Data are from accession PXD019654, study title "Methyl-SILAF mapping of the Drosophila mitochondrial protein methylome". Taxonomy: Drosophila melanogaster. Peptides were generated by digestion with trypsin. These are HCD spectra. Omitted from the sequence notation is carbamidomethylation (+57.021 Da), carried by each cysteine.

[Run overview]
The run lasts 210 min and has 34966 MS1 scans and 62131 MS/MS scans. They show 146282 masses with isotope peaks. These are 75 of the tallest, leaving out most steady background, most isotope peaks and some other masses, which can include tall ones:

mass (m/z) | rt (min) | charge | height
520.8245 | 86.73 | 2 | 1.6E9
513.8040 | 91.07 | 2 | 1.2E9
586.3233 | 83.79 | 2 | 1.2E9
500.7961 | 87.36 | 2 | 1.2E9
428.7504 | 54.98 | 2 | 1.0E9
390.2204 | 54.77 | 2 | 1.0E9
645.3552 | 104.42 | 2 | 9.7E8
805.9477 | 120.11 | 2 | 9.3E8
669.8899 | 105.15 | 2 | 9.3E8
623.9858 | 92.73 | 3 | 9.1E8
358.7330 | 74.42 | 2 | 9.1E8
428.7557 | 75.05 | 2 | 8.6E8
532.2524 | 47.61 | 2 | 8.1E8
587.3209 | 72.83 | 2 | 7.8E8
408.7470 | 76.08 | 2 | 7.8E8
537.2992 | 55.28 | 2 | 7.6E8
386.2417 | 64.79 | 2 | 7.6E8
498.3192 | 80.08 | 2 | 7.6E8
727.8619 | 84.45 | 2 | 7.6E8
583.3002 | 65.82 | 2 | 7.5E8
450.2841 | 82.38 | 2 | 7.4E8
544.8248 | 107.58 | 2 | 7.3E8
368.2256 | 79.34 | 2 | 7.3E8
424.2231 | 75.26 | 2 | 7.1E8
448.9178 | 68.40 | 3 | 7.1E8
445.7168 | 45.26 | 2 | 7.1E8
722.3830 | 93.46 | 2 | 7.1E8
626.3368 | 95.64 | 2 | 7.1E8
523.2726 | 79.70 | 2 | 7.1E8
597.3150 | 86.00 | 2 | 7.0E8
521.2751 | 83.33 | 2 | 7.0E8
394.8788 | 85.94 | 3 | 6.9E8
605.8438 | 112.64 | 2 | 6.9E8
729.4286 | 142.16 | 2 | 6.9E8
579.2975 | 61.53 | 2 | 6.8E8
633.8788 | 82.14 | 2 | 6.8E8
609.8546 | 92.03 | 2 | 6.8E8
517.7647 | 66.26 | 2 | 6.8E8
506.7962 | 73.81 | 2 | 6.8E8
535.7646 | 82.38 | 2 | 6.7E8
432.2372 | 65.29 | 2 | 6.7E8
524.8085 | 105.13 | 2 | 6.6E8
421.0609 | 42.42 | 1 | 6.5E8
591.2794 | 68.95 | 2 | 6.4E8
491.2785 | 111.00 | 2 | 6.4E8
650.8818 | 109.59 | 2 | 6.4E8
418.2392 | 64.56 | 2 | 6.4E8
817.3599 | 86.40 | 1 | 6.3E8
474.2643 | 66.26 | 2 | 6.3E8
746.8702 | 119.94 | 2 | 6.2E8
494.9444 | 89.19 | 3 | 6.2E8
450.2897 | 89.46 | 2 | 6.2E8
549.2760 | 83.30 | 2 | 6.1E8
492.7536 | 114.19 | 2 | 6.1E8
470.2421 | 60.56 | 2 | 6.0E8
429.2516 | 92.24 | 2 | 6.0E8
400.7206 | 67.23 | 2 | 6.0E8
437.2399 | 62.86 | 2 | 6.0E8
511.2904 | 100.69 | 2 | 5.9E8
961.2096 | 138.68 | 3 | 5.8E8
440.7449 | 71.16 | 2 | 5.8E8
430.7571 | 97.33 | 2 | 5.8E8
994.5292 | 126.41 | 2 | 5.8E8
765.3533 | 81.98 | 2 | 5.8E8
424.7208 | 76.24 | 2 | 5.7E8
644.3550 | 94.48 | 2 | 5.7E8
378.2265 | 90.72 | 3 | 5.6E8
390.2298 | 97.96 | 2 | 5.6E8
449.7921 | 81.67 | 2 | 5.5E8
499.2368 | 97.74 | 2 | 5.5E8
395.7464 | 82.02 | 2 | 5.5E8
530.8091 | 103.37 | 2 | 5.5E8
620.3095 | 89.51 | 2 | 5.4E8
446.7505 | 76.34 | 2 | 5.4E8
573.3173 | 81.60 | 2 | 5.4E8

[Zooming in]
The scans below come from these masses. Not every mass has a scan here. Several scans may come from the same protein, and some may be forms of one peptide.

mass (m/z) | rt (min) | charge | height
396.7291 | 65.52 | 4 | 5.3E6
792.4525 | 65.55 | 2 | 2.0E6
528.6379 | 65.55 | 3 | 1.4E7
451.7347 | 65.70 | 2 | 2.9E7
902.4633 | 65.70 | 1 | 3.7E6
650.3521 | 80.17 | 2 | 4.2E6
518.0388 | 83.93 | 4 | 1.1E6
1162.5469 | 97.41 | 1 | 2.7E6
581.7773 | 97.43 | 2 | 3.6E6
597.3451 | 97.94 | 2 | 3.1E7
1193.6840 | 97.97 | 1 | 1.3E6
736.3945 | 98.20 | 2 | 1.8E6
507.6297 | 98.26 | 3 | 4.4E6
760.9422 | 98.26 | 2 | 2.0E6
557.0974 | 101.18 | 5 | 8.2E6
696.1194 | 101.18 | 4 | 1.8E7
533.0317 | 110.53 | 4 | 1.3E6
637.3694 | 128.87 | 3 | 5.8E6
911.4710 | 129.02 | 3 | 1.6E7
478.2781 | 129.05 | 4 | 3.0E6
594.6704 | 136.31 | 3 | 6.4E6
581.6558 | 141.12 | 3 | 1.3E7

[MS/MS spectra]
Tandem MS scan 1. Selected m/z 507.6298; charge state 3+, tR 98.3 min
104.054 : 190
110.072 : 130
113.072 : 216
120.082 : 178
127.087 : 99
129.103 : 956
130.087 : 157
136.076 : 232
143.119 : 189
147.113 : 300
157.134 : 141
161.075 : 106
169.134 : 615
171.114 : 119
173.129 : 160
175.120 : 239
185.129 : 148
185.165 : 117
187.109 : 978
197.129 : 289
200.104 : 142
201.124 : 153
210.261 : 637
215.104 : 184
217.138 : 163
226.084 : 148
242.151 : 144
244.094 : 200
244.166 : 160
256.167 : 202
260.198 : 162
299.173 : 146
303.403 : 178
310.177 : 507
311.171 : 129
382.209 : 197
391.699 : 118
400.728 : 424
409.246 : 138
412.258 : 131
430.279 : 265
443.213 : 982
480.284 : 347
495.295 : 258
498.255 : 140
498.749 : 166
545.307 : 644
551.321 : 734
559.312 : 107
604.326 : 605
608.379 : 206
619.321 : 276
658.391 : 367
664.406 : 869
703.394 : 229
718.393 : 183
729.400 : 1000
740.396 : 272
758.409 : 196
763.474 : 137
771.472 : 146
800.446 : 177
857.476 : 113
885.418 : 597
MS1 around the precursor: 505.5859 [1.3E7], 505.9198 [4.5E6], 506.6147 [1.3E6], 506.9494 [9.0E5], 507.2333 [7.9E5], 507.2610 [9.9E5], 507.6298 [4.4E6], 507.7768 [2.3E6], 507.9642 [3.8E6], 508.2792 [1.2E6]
Ranking:
1. AQKVTETVLAAVYK 99%
Protein: Fructose-bisphosphate aldolase (Ald1, P07764)
Peak annotations: 129.103 -> y1-H2O, 130.087 -> y1-NH3, 136.076 -> imm. Y, 147.113 -> y1, 200.104 -> b2, 242.151 -> int(AAV), 256.167 -> int(LAA), 310.177 -> y2, 311.171 -> b3-NH3, 409.246 -> y3, 480.284 -> y4, 551.321 -> y5, 664.406 -> y6, 740.396 -> b7-H2O, 758.409 -> b7, 763.474 -> y7, 857.476 -> b8

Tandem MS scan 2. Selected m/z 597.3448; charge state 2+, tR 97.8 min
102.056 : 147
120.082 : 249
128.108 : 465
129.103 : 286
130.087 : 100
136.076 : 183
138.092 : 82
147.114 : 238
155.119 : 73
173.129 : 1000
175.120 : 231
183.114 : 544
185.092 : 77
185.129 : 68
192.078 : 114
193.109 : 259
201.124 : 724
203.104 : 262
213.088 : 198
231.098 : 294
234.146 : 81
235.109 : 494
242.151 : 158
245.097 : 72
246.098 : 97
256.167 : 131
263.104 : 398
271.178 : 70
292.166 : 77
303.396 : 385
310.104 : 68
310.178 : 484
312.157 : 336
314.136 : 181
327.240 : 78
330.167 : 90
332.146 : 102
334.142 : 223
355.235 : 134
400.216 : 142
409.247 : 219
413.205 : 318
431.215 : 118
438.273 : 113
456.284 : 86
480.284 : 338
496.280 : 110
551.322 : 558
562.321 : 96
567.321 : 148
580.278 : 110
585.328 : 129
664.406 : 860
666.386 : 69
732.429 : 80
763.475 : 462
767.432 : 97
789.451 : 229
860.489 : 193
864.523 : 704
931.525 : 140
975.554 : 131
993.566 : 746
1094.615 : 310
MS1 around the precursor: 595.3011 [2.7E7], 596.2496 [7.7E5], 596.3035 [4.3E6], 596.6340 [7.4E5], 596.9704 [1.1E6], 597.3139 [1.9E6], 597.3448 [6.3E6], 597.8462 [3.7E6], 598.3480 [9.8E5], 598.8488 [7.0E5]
Against scan 1, the neutral mass is about 327.19 Da lighter. Shared peaks include that scan's y1, y2, y3, y4, y5, y6 and y7. Shifted by that mass: scan 1's b7 to 431.215 (b4 here).
Ranking:
1. VTETVLAAVYK 99%
Protein: Fructose-bisphosphate aldolase (Ald1, P07764)
Peak annotations: 102.056 -> imm. E, 129.103 -> y1-H2O, 130.087 -> y1-NH3, 136.076 -> imm. Y, 147.114 -> y1, 173.129 -> a2, 183.114 -> b2-H2O, 185.129 -> int(LA), 201.124 -> b2, 203.104 -> int(TE-CO), 213.088 -> int(TE-H2O), 231.098 -> int(TE), 242.151 -> int(AAV), 256.167 -> int(LAA), 292.166 -> y2-H2O, 310.178 -> y2, 312.157 -> b3-H2O, 314.136 -> int(TET-H2O), 330.167 -> b3, 332.146 -> int(TET), 355.235 -> int(VLAA), 409.247 -> y3, 413.205 -> b4-H2O, 431.215 -> b4, 480.284 -> y4, 551.322 -> y5, 664.406 -> y6, 763.475 -> y7, 767.432 -> b8-H2O, 864.523 -> y8, 975.554 -> y9-H2O, 993.566 -> y9, 1094.615 -> y10

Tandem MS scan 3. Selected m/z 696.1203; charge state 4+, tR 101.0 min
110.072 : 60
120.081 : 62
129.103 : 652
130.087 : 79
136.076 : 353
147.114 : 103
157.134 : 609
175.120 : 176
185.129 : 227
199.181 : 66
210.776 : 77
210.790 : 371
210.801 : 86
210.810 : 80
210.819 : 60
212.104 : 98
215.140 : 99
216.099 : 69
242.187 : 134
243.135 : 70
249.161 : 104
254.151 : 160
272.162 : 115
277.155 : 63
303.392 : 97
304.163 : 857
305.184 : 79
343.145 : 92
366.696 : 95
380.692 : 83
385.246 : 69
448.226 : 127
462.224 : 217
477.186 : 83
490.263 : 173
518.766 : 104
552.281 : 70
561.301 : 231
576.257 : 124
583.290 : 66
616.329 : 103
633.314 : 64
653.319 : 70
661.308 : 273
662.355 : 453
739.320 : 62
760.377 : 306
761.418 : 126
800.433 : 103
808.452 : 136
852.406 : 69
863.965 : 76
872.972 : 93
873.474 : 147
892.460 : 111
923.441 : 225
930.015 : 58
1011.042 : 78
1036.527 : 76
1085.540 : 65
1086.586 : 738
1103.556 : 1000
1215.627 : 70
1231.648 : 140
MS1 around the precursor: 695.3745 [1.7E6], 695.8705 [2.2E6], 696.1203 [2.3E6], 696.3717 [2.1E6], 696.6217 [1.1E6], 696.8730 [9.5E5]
Ranking:
1. ALSDHHVYLEGTLLKPNMVTAGQSAK selected as M+1 99%
Protein: Fructose-bisphosphate aldolase (Ald1, P07764)
Peak annotations: 110.072 -> imm. H, 129.103 -> y1-H2O, 130.087 -> y1-NH3, 136.076 -> imm. Y, 147.114 -> y1, 157.134 -> a2, 185.129 -> b2, 212.104 -> int(PN), 215.140 -> int(TL), 216.099 -> int(QS), 242.187 -> int(LK), 243.135 -> int(LE), 249.161 -> int(YL-CO), 254.151 -> b3-H2O, 272.162 -> b3, 277.155 -> int(YL), 305.184 -> y3, 343.145 -> int(PNM), 380.692 -> b7++, 385.246 -> int(GTLL), 462.224 -> b8++, 477.186 -> int(SDHH), 490.263 -> y5, 518.766 -> b9++, 552.281 -> y11++, 561.301 -> y6, 583.290 -> b10++, 616.329 -> y12++, 633.314 -> a6, 653.319 -> b12-H2O++, 661.308 -> b6, 662.355 -> y7, 760.377 -> b7, 761.418 -> y8, 808.452 -> y16++, 863.965 -> y17-H2O++, 872.972 -> y17++, 873.474 -> y17++ 13C, 892.460 -> y9, 923.441 -> b8, 1011.042 -> y19++, 1036.527 -> b9, 1085.540 -> y11-H2O, 1103.556 -> y11, 1231.648 -> y12

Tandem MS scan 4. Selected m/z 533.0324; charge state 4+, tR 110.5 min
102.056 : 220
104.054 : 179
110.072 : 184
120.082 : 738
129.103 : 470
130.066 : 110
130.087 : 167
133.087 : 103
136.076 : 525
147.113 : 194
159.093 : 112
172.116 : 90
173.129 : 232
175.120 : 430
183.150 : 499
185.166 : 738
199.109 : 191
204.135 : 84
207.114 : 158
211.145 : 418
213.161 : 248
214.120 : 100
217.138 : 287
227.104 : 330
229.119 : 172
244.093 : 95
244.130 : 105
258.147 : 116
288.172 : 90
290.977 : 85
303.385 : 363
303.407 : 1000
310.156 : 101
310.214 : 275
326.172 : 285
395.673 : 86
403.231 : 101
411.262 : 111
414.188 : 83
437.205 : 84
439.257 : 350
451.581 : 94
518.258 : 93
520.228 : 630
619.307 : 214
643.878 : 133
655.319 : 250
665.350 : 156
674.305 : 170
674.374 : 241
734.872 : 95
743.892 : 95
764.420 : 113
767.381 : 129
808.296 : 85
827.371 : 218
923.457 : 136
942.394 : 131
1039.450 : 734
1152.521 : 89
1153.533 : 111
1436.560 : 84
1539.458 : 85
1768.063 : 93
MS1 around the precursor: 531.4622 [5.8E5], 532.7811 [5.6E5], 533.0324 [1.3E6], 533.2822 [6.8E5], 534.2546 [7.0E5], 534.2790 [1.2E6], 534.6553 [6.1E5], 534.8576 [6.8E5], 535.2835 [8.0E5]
Ranking:
1. IVPIVEPEVLPDGDHDLDR selected as M+1 99%
Protein: Fructose-bisphosphate aldolase (Ald1, P07764)
Peak annotations: 102.056 -> imm. E, 110.072 -> imm. H, 175.120 -> y1, 185.166 -> a2, 213.161 -> b2, 310.214 -> b3, 326.172 -> int(VEP), 403.231 -> y3, 414.188 -> y7++, 439.257 -> int(PIVE), 518.258 -> y4, 520.228 -> y9++, 655.319 -> y5, 665.350 -> int(PIVEPE), 827.371 -> y7, 942.394 -> y8, 1039.450 -> y9, 1152.521 -> y10, 1153.533 -> y10 13C

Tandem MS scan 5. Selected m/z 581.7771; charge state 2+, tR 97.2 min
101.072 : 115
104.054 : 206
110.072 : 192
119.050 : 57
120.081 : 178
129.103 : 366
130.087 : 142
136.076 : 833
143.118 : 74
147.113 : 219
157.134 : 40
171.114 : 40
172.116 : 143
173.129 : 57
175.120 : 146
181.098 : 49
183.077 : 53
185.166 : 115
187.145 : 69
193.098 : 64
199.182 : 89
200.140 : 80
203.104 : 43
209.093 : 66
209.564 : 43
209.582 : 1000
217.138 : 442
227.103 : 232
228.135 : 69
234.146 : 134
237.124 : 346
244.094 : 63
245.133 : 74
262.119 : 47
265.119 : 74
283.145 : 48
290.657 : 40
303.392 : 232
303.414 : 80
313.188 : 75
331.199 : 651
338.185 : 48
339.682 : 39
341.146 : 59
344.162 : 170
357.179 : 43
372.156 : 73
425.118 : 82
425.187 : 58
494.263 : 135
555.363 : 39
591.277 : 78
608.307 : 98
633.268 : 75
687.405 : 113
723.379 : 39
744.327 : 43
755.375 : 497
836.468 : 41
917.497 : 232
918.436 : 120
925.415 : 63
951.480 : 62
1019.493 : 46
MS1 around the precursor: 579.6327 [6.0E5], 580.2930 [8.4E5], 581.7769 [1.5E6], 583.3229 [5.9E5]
Ranking:
1. [Acetyl]-TTYFNYPSK 99%
Protein: Fructose-bisphosphate aldolase (Ald1, P07764)
Peak annotations: 120.081 -> imm. F, 129.103 -> y1-H2O, 130.087 -> y1-NH3, 136.076 -> imm. Y, 147.113 -> y1, 227.103 -> b2-H2O, 234.146 -> y2, 313.188 -> y3-H2O, 331.199 -> y3, 425.187 -> int(YFN), 494.263 -> y4, 591.277 -> y5-NH3, 608.307 -> y5, 755.375 -> y6, 918.436 -> y7, 1019.493 -> y8

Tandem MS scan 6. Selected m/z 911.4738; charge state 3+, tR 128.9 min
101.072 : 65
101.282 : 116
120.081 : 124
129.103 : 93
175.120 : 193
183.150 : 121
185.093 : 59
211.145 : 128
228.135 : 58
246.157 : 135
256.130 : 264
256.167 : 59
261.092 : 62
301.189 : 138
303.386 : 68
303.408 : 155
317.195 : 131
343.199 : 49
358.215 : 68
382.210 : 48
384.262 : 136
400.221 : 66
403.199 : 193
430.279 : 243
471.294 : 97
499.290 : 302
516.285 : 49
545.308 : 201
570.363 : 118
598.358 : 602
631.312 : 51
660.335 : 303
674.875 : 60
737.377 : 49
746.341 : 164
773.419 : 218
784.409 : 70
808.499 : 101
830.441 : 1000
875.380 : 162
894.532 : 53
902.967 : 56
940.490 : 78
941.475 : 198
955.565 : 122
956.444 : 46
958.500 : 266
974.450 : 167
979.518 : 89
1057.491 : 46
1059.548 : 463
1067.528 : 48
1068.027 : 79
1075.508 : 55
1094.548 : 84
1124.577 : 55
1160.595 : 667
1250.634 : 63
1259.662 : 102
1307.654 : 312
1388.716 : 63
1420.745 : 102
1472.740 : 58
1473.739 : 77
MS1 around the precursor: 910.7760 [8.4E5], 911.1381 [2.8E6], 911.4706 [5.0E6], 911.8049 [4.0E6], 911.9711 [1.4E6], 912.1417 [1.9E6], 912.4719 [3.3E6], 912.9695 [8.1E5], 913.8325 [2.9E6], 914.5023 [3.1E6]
Ranking:
1. VDKGVVPLFGSEDEVTTQGLDDLAAR selected as M+1 99%
Protein: Fructose-bisphosphate aldolase (Ald1, P07764)
Peak annotations: 101.072 -> imm. Q, 120.081 -> imm. F, 175.120 -> y1, 183.150 -> int(PL-CO), 211.145 -> int(PL), 246.157 -> y2, 256.167 -> int(GVV), 317.195 -> y3, 343.199 -> b3, 358.215 -> int(PLF), 382.210 -> b4-H2O, 384.262 -> int(KGVV), 400.221 -> b4, 430.279 -> y4, 471.294 -> a5, 499.290 -> b5, 545.308 -> y5, 570.363 -> a6, 598.358 -> b6, 631.312 -> int(PLFGSE), 660.335 -> y6, 773.419 -> y7, 808.499 -> b8, 830.441 -> y8, 940.490 -> y9-H2O, 941.475 -> y9-NH3, 955.565 -> b9, 958.500 -> y9, 1059.548 -> y10, 1067.528 -> y20++, 1068.027 -> y20++ 13C, 1160.595 -> y11, 1250.634 -> y24-NH3++, 1259.662 -> y12, 1307.654 -> y25-H2O++, 1388.716 -> y13, 1472.740 -> b14, 1473.739 -> b14 13C

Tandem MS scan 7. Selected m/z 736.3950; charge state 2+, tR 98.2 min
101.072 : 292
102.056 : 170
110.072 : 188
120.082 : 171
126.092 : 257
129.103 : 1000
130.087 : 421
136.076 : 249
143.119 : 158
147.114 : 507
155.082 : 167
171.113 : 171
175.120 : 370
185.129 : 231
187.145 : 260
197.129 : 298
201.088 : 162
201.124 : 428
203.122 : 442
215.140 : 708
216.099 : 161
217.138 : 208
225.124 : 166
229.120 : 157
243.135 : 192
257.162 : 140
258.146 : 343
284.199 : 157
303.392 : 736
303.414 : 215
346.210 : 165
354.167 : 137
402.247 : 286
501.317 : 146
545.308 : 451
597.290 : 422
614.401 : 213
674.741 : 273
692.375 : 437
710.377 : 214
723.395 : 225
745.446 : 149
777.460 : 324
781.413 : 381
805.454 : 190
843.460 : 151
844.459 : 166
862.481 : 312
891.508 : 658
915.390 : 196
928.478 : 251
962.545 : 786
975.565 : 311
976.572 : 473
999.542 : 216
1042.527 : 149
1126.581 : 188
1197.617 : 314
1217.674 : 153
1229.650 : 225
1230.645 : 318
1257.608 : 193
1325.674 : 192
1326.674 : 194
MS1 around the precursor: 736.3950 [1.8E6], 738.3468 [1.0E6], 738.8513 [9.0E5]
Ranking:
1. ELQDELREIAQK 90%
Protein: Fructose-bisphosphate aldolase (Ald1, P07764)
Peak annotations: 101.072 -> imm. Q, 102.056 -> a1, 129.103 -> y1-H2O, 130.087 -> y1-NH3, 147.114 -> y1, 215.140 -> a2, 225.124 -> b2-H2O, 243.135 -> b2, 257.162 -> y2-H2O, 258.146 -> y2-NH3, 346.210 -> y3, 354.167 -> b3-NH3, 1126.581 -> b9, 1197.617 -> b10, 1229.650 -> y10, 1230.645 -> y10 13C, 1325.674 -> b11, 1326.674 -> b11 13C

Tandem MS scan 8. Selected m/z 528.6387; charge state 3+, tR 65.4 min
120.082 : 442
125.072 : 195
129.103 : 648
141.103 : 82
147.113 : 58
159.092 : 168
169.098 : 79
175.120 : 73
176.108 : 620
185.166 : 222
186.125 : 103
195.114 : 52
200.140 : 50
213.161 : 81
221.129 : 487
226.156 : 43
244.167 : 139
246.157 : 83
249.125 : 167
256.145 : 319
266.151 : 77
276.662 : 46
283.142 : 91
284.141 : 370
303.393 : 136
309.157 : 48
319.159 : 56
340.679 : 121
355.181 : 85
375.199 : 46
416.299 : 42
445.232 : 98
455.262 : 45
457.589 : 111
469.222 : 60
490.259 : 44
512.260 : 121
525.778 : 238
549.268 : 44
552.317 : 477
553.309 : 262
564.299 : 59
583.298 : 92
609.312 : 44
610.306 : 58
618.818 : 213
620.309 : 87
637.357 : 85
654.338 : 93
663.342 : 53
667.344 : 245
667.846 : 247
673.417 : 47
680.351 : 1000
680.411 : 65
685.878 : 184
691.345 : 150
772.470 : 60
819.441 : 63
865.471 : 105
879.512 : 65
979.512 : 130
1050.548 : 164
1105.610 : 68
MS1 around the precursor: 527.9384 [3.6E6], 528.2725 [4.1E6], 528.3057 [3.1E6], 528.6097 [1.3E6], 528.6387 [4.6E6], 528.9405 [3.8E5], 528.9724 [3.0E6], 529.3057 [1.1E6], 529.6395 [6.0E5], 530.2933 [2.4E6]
Ranking:
1. LVPPAPEGAAKPPNPK selected as M+1 90%
Protein: GM03767p (mRpL12, Q9VSR5)
Peak annotations: 129.103 -> y1-H2O, 147.113 -> y1, 185.166 -> a2, 213.161 -> b2, 226.156 -> y2-H2O, 244.167 -> y2, 276.662 -> y5++, 455.262 -> y4, 457.589 -> y14+++, 552.317 -> y5, 553.309 -> y11++, 637.357 -> y13++, 680.411 -> y6, 685.878 -> y14++, 879.512 -> y9, 1105.610 -> y11

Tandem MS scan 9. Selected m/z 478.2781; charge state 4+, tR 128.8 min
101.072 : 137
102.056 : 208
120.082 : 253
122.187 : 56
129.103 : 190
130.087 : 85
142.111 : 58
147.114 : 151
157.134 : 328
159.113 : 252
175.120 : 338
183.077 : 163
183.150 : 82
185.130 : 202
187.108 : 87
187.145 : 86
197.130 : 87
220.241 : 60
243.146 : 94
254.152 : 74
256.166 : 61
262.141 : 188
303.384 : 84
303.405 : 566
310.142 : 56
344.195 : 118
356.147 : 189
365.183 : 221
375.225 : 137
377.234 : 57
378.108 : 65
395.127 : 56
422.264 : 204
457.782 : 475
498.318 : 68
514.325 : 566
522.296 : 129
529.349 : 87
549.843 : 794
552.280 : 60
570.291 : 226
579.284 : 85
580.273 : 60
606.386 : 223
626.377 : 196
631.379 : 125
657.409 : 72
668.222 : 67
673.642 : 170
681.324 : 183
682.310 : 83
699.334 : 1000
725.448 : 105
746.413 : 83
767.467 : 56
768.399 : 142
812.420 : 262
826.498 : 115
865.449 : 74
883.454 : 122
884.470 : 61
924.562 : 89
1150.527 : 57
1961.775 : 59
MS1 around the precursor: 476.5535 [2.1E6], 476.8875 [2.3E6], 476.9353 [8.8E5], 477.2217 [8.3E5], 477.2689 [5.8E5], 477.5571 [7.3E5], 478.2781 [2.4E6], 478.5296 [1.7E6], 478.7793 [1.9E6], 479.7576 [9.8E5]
Ranking:
1. KNTPEEIALATVQALRR 99%
Protein: Fructose-bisphosphate aldolase (Ald1, P07764)
Peak annotations: 101.072 -> imm. Q, 102.056 -> imm. E, 157.134 -> int(IA-CO), 175.120 -> y1, 185.130 -> int(IA), 243.146 -> b2, 256.166 -> int(ALA), 344.195 -> b3, 356.147 -> int(PEE), 422.264 -> y7++, 457.782 -> y8++, 498.318 -> y4-NH3, 514.325 -> y9++, 549.843 -> y10++, 552.280 -> b5-H2O, 570.291 -> b5, 606.386 -> y11++, 626.377 -> y5-NH3, 681.324 -> b6-H2O, 682.310 -> b6-NH3, 699.334 -> b6, 725.448 -> y6-NH3, 812.420 -> b7, 826.498 -> y7-NH3, 865.449 -> b8-H2O, 883.454 -> b8

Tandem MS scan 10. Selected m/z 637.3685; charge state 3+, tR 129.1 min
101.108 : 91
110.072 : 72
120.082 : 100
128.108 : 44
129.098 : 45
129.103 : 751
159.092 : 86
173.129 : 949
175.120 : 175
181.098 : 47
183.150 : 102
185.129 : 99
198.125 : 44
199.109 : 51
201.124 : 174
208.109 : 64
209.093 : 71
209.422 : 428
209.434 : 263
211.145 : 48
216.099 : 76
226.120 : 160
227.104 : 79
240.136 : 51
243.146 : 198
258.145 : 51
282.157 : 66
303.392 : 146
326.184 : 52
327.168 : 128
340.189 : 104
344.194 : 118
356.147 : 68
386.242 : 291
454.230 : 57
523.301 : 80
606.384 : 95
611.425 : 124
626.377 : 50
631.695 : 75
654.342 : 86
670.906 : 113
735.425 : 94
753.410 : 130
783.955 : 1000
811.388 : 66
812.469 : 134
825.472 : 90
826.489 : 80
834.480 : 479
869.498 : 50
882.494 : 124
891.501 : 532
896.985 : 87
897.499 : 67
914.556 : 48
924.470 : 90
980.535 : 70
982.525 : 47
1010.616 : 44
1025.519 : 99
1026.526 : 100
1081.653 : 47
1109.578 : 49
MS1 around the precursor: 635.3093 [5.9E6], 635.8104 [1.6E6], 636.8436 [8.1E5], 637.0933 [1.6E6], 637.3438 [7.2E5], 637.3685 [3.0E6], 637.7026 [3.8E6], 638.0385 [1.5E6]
The same neutral mass as scan 9, in a different charge state and at about the same time. Recurring here: that scan's b2, b3, y1 and y11++.
Ranking:
1. KNTPEEIALATVQALRR 99%
Protein: Fructose-bisphosphate aldolase (Ald1, P07764)
Peak annotations: 101.108 -> a1, 175.120 -> y1, 226.120 -> b2-NH3, 243.146 -> b2, 326.184 -> b3-H2O, 327.168 -> b3-NH3, 344.194 -> b3, 356.147 -> int(PEE), 606.384 -> y11++, 626.377 -> y5-NH3, 631.695 -> parent-NH3+++, 670.906 -> y12++, 735.425 -> y13++, 783.955 -> y14++, 825.472 -> y15-H2O++, 826.489 -> y7-NH3, 834.480 -> y15++, 882.494 -> y16-H2O++, 891.501 -> y16++, 914.556 -> y8, 1010.616 -> y9-NH3, 1081.653 -> y10-NH3
Apparently also in the isolation window: SLGGWQRPEITPLENLVMHPAAK, charge 4, m/z 636.84; its peaks: 201.124 -> b2, 258.145 -> b3, 386.242 -> y4, 523.301 -> y5, 654.342 -> y6, 753.410 -> y7, 980.535 -> y9, 1109.578 -> y10

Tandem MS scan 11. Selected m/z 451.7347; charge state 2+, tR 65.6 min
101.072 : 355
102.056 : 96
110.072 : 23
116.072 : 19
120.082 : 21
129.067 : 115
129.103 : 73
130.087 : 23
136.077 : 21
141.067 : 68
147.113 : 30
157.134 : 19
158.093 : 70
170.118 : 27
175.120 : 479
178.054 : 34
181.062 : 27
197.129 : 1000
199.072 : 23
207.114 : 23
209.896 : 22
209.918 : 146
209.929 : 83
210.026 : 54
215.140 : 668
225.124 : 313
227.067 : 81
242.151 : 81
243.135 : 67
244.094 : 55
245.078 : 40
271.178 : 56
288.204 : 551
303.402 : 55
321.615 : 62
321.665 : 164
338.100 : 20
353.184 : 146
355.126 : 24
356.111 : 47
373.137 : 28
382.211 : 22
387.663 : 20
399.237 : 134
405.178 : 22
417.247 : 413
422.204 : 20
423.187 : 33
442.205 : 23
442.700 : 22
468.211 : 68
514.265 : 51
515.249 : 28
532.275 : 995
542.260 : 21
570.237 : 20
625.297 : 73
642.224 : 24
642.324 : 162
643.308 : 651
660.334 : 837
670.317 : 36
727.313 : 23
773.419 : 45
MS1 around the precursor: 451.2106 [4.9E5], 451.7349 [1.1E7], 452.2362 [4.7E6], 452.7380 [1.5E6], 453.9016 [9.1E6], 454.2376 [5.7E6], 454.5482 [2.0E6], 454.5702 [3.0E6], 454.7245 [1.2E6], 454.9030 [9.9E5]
Ranking:
1. ELQDELR 99%
Protein: Fructose-bisphosphate aldolase (Ald1, P07764)
Peak annotations: 101.072 -> imm. Q, 102.056 -> a1, 158.093 -> y1-NH3, 175.120 -> y1, 215.140 -> a2, 225.124 -> b2-H2O, 227.067 -> int(DE-H2O), 242.151 -> int(LQ), 243.135 -> b2, 244.094 -> int(QD), 245.078 -> int(DE), 271.178 -> y2-NH3, 288.204 -> y2, 321.665 -> y5-H2O++, 353.184 -> b3-H2O, 355.126 -> int(QDE-H2O), 373.137 -> int(QDE), 399.237 -> y3-H2O, 417.247 -> y3, 468.211 -> b4-H2O, 514.265 -> y4-H2O, 515.249 -> y4-NH3, 532.275 -> y4, 642.324 -> y5-H2O, 643.308 -> y5-NH3, 660.334 -> y5, 773.419 -> y6

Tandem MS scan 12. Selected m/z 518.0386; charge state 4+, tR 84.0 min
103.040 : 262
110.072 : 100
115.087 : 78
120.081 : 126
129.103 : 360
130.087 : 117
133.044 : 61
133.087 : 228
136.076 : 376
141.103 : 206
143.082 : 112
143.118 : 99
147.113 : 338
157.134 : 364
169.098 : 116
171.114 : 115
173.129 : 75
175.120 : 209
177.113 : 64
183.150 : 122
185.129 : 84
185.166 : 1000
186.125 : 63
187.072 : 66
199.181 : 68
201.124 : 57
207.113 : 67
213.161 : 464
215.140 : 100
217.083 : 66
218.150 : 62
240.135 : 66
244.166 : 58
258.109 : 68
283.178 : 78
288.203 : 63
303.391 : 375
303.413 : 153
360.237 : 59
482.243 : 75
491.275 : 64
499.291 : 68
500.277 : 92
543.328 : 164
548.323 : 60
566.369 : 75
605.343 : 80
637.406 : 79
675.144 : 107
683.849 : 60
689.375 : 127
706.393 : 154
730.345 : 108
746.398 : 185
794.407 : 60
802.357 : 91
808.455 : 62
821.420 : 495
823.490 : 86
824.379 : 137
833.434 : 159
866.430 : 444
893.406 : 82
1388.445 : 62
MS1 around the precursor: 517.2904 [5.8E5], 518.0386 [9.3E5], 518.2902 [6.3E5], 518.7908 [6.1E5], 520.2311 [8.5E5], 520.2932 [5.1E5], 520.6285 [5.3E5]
Ranking:
1. IVAPGKGILAADESGPTMGKR selected as M+1 90%
Protein: Fructose-bisphosphate aldolase (Ald1, P07764)
Peak annotations: 175.120 -> y1, 185.166 -> a2, 213.161 -> b2, 258.109 -> int(AAD), 283.178 -> int(PGK), 360.237 -> y3, 491.275 -> y4, 566.369 -> b6, 689.375 -> y6, 746.398 -> y7, 833.434 -> y8

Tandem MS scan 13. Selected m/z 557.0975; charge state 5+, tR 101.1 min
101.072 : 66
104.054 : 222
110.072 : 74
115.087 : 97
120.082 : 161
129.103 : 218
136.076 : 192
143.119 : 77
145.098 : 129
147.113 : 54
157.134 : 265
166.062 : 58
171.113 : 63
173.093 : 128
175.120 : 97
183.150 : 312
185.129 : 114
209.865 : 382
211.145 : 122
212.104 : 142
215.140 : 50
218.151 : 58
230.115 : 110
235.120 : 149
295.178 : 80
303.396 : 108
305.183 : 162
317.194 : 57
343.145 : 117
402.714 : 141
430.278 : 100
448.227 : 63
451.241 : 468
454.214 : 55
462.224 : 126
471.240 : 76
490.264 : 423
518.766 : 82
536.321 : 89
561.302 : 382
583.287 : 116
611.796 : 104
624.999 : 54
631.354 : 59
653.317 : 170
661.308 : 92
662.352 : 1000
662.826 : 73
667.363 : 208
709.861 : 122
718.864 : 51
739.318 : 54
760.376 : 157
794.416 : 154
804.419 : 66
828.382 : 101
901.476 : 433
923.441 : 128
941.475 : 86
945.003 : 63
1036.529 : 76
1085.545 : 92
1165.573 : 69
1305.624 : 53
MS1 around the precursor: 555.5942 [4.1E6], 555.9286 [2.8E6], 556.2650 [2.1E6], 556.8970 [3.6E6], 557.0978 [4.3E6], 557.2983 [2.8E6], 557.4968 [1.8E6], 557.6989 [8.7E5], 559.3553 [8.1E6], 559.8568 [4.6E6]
Ranking:
1. ALSDHHVYLEGTLLKPNMVTAGQSAK selected as M+1 99%
Protein: Fructose-bisphosphate aldolase (Ald1, P07764)
Peak annotations: 101.072 -> imm. Q, 104.054 -> imm. M, 110.072 -> imm. H, 129.103 -> y1-H2O, 136.076 -> imm. Y, 145.098 -> int(TA-CO), 147.113 -> y1, 157.134 -> a2, 173.093 -> int(TA), 185.129 -> b2, 212.104 -> int(PN), 215.140 -> int(TL), 218.151 -> y2, 230.115 -> int(TAG), 305.183 -> y3, 343.145 -> int(PNM), 462.224 -> b8++, 471.240 -> int(KPNM), 490.264 -> y5, 518.766 -> b9++, 561.302 -> y6, 583.287 -> b10++, 611.796 -> b11++, 653.317 -> b12-H2O++, 661.308 -> b6, 662.352 -> y7, 709.861 -> b13-H2O++, 718.864 -> b13++, 760.376 -> b7, 923.441 -> b8, 945.003 -> b17++, 1036.529 -> b9, 1085.545 -> y11-H2O, 1165.573 -> b10, 1305.624 -> b12-H2O

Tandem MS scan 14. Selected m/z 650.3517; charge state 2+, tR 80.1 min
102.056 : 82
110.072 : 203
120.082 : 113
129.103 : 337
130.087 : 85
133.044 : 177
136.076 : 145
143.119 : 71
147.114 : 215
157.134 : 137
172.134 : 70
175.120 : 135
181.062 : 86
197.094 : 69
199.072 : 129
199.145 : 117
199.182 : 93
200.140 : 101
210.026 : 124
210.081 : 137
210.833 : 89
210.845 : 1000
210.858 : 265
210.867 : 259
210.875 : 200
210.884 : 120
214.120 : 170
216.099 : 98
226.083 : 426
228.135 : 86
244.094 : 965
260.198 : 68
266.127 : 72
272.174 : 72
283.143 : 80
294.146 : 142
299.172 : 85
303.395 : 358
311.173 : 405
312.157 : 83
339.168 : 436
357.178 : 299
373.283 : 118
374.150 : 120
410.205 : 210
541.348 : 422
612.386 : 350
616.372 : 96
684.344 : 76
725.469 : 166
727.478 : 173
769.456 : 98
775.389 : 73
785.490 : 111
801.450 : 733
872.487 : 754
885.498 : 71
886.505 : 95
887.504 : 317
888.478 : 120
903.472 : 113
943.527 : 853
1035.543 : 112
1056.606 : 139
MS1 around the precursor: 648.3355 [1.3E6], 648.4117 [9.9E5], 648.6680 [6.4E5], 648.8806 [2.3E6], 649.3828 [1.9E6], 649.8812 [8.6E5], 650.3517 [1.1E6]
Ranking:
1. ENIAAGQNELLK 99%
Protein: Fructose-bisphosphate aldolase (Ald1, P07764)
Peak annotations: 102.056 -> a1, 129.103 -> y1-H2O, 130.087 -> y1-NH3, 147.114 -> y1, 200.140 -> int(NI-CO), 216.099 -> a2, 226.083 -> b2-H2O, 228.135 -> int(NI), 244.094 -> b2, 260.198 -> y2, 299.172 -> int(NIA), 339.168 -> b3-H2O, 357.178 -> b3, 373.283 -> y3, 410.205 -> b4-H2O, 616.372 -> y5, 801.450 -> y7, 872.487 -> y8, 943.527 -> y9, 1056.606 -> y10

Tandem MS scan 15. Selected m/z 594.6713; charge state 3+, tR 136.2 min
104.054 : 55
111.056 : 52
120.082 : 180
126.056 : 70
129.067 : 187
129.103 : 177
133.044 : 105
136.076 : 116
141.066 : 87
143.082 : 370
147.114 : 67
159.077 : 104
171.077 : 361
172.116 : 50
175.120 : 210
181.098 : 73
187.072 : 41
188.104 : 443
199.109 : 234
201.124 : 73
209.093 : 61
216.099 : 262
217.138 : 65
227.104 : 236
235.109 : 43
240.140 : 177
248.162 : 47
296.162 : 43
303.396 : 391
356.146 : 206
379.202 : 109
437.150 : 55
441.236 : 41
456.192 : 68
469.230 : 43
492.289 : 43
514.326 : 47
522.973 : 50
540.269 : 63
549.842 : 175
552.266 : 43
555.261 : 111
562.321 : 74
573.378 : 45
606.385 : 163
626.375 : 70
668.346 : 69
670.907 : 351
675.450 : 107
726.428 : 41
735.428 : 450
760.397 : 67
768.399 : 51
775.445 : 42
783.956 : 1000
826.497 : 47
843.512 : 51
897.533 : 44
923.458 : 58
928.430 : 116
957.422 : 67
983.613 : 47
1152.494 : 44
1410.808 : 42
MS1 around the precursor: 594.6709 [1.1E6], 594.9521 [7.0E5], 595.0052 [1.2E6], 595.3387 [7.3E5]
Against scan 9, this peptide measures about 128.09 Da lighter. The peaks in common include scan 9's y1, y9++, y10++ and y11++. Shifted by that mass: that scan's b3 to 216.099 (b2 here).
Ranking:
1. NTPEEIALATVQALRR 99%
Protein: Fructose-bisphosphate aldolase (Ald1, P07764)
Peak annotations: 175.120 -> y1, 181.098 -> int(TP-H2O), 188.104 -> a2, 199.109 -> int(TP), 201.124 -> int(TV), 209.093 -> int(PE-H2O), 216.099 -> b2, 227.104 -> int(PE), 356.146 -> int(PEE), 469.230 -> int(PEEI), 514.326 -> y9++, 522.973 -> y14+++, 540.269 -> int(PEEIA), 549.842 -> y10++, 606.385 -> y11++, 626.375 -> y5-NH3, 670.907 -> y12++, 726.428 -> y13-H2O++, 735.428 -> y13++, 775.445 -> y14-NH3++, 783.956 -> y14++, 826.497 -> y7-NH3, 843.512 -> y7, 897.533 -> y8-NH3

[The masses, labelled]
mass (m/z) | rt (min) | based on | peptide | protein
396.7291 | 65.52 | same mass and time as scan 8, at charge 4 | LVPPAPEGAAKPPNPK selected as M+1 | mRpL12
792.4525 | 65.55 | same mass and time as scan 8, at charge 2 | LVPPAPEGAAKPPNPK selected as M+1 | mRpL12
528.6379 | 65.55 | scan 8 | LVPPAPEGAAKPPNPK selected as M+1 | mRpL12
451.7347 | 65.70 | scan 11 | ELQDELR | Ald1
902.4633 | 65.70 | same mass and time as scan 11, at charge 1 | ELQDELR | Ald1
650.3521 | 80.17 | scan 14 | ENIAAGQNELLK | Ald1
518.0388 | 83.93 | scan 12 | IVAPGKGILAADESGPTMGKR selected as M+1 | Ald1
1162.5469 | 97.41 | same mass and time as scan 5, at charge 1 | [Acetyl]-TTYFNYPSK | Ald1
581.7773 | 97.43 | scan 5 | [Acetyl]-TTYFNYPSK | Ald1
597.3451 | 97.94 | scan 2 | VTETVLAAVYK | Ald1
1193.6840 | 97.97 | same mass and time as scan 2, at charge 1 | VTETVLAAVYK | Ald1
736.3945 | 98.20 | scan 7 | ELQDELREIAQK | Ald1
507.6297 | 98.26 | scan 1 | AQKVTETVLAAVYK | Ald1
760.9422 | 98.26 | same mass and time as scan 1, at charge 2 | AQKVTETVLAAVYK | Ald1
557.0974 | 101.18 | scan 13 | ALSDHHVYLEGTLLKPNMVTAGQSAK selected as M+1 | Ald1
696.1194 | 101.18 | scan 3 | ALSDHHVYLEGTLLKPNMVTAGQSAK selected as M+1 | Ald1
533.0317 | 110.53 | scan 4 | IVPIVEPEVLPDGDHDLDR selected as M+1 | Ald1
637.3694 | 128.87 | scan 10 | KNTPEEIALATVQALRR | Ald1
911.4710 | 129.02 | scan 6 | VDKGVVPLFGSEDEVTTQGLDDLAAR selected as M+1 | Ald1
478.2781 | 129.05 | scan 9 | KNTPEEIALATVQALRR | Ald1
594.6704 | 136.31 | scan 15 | NTPEEIALATVQALRR | Ald1
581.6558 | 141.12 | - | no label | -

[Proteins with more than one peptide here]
- Scans 1, 2, 3, 4, 5, 6, 7, 9, 10, 11, 12, 13, 14 and 15: 12 peptides of Fructose-bisphosphate aldolase (Ald1, P07764). These scans cover residues 2-43, 109-134, 183-258 and 318-329 of its 361 residues.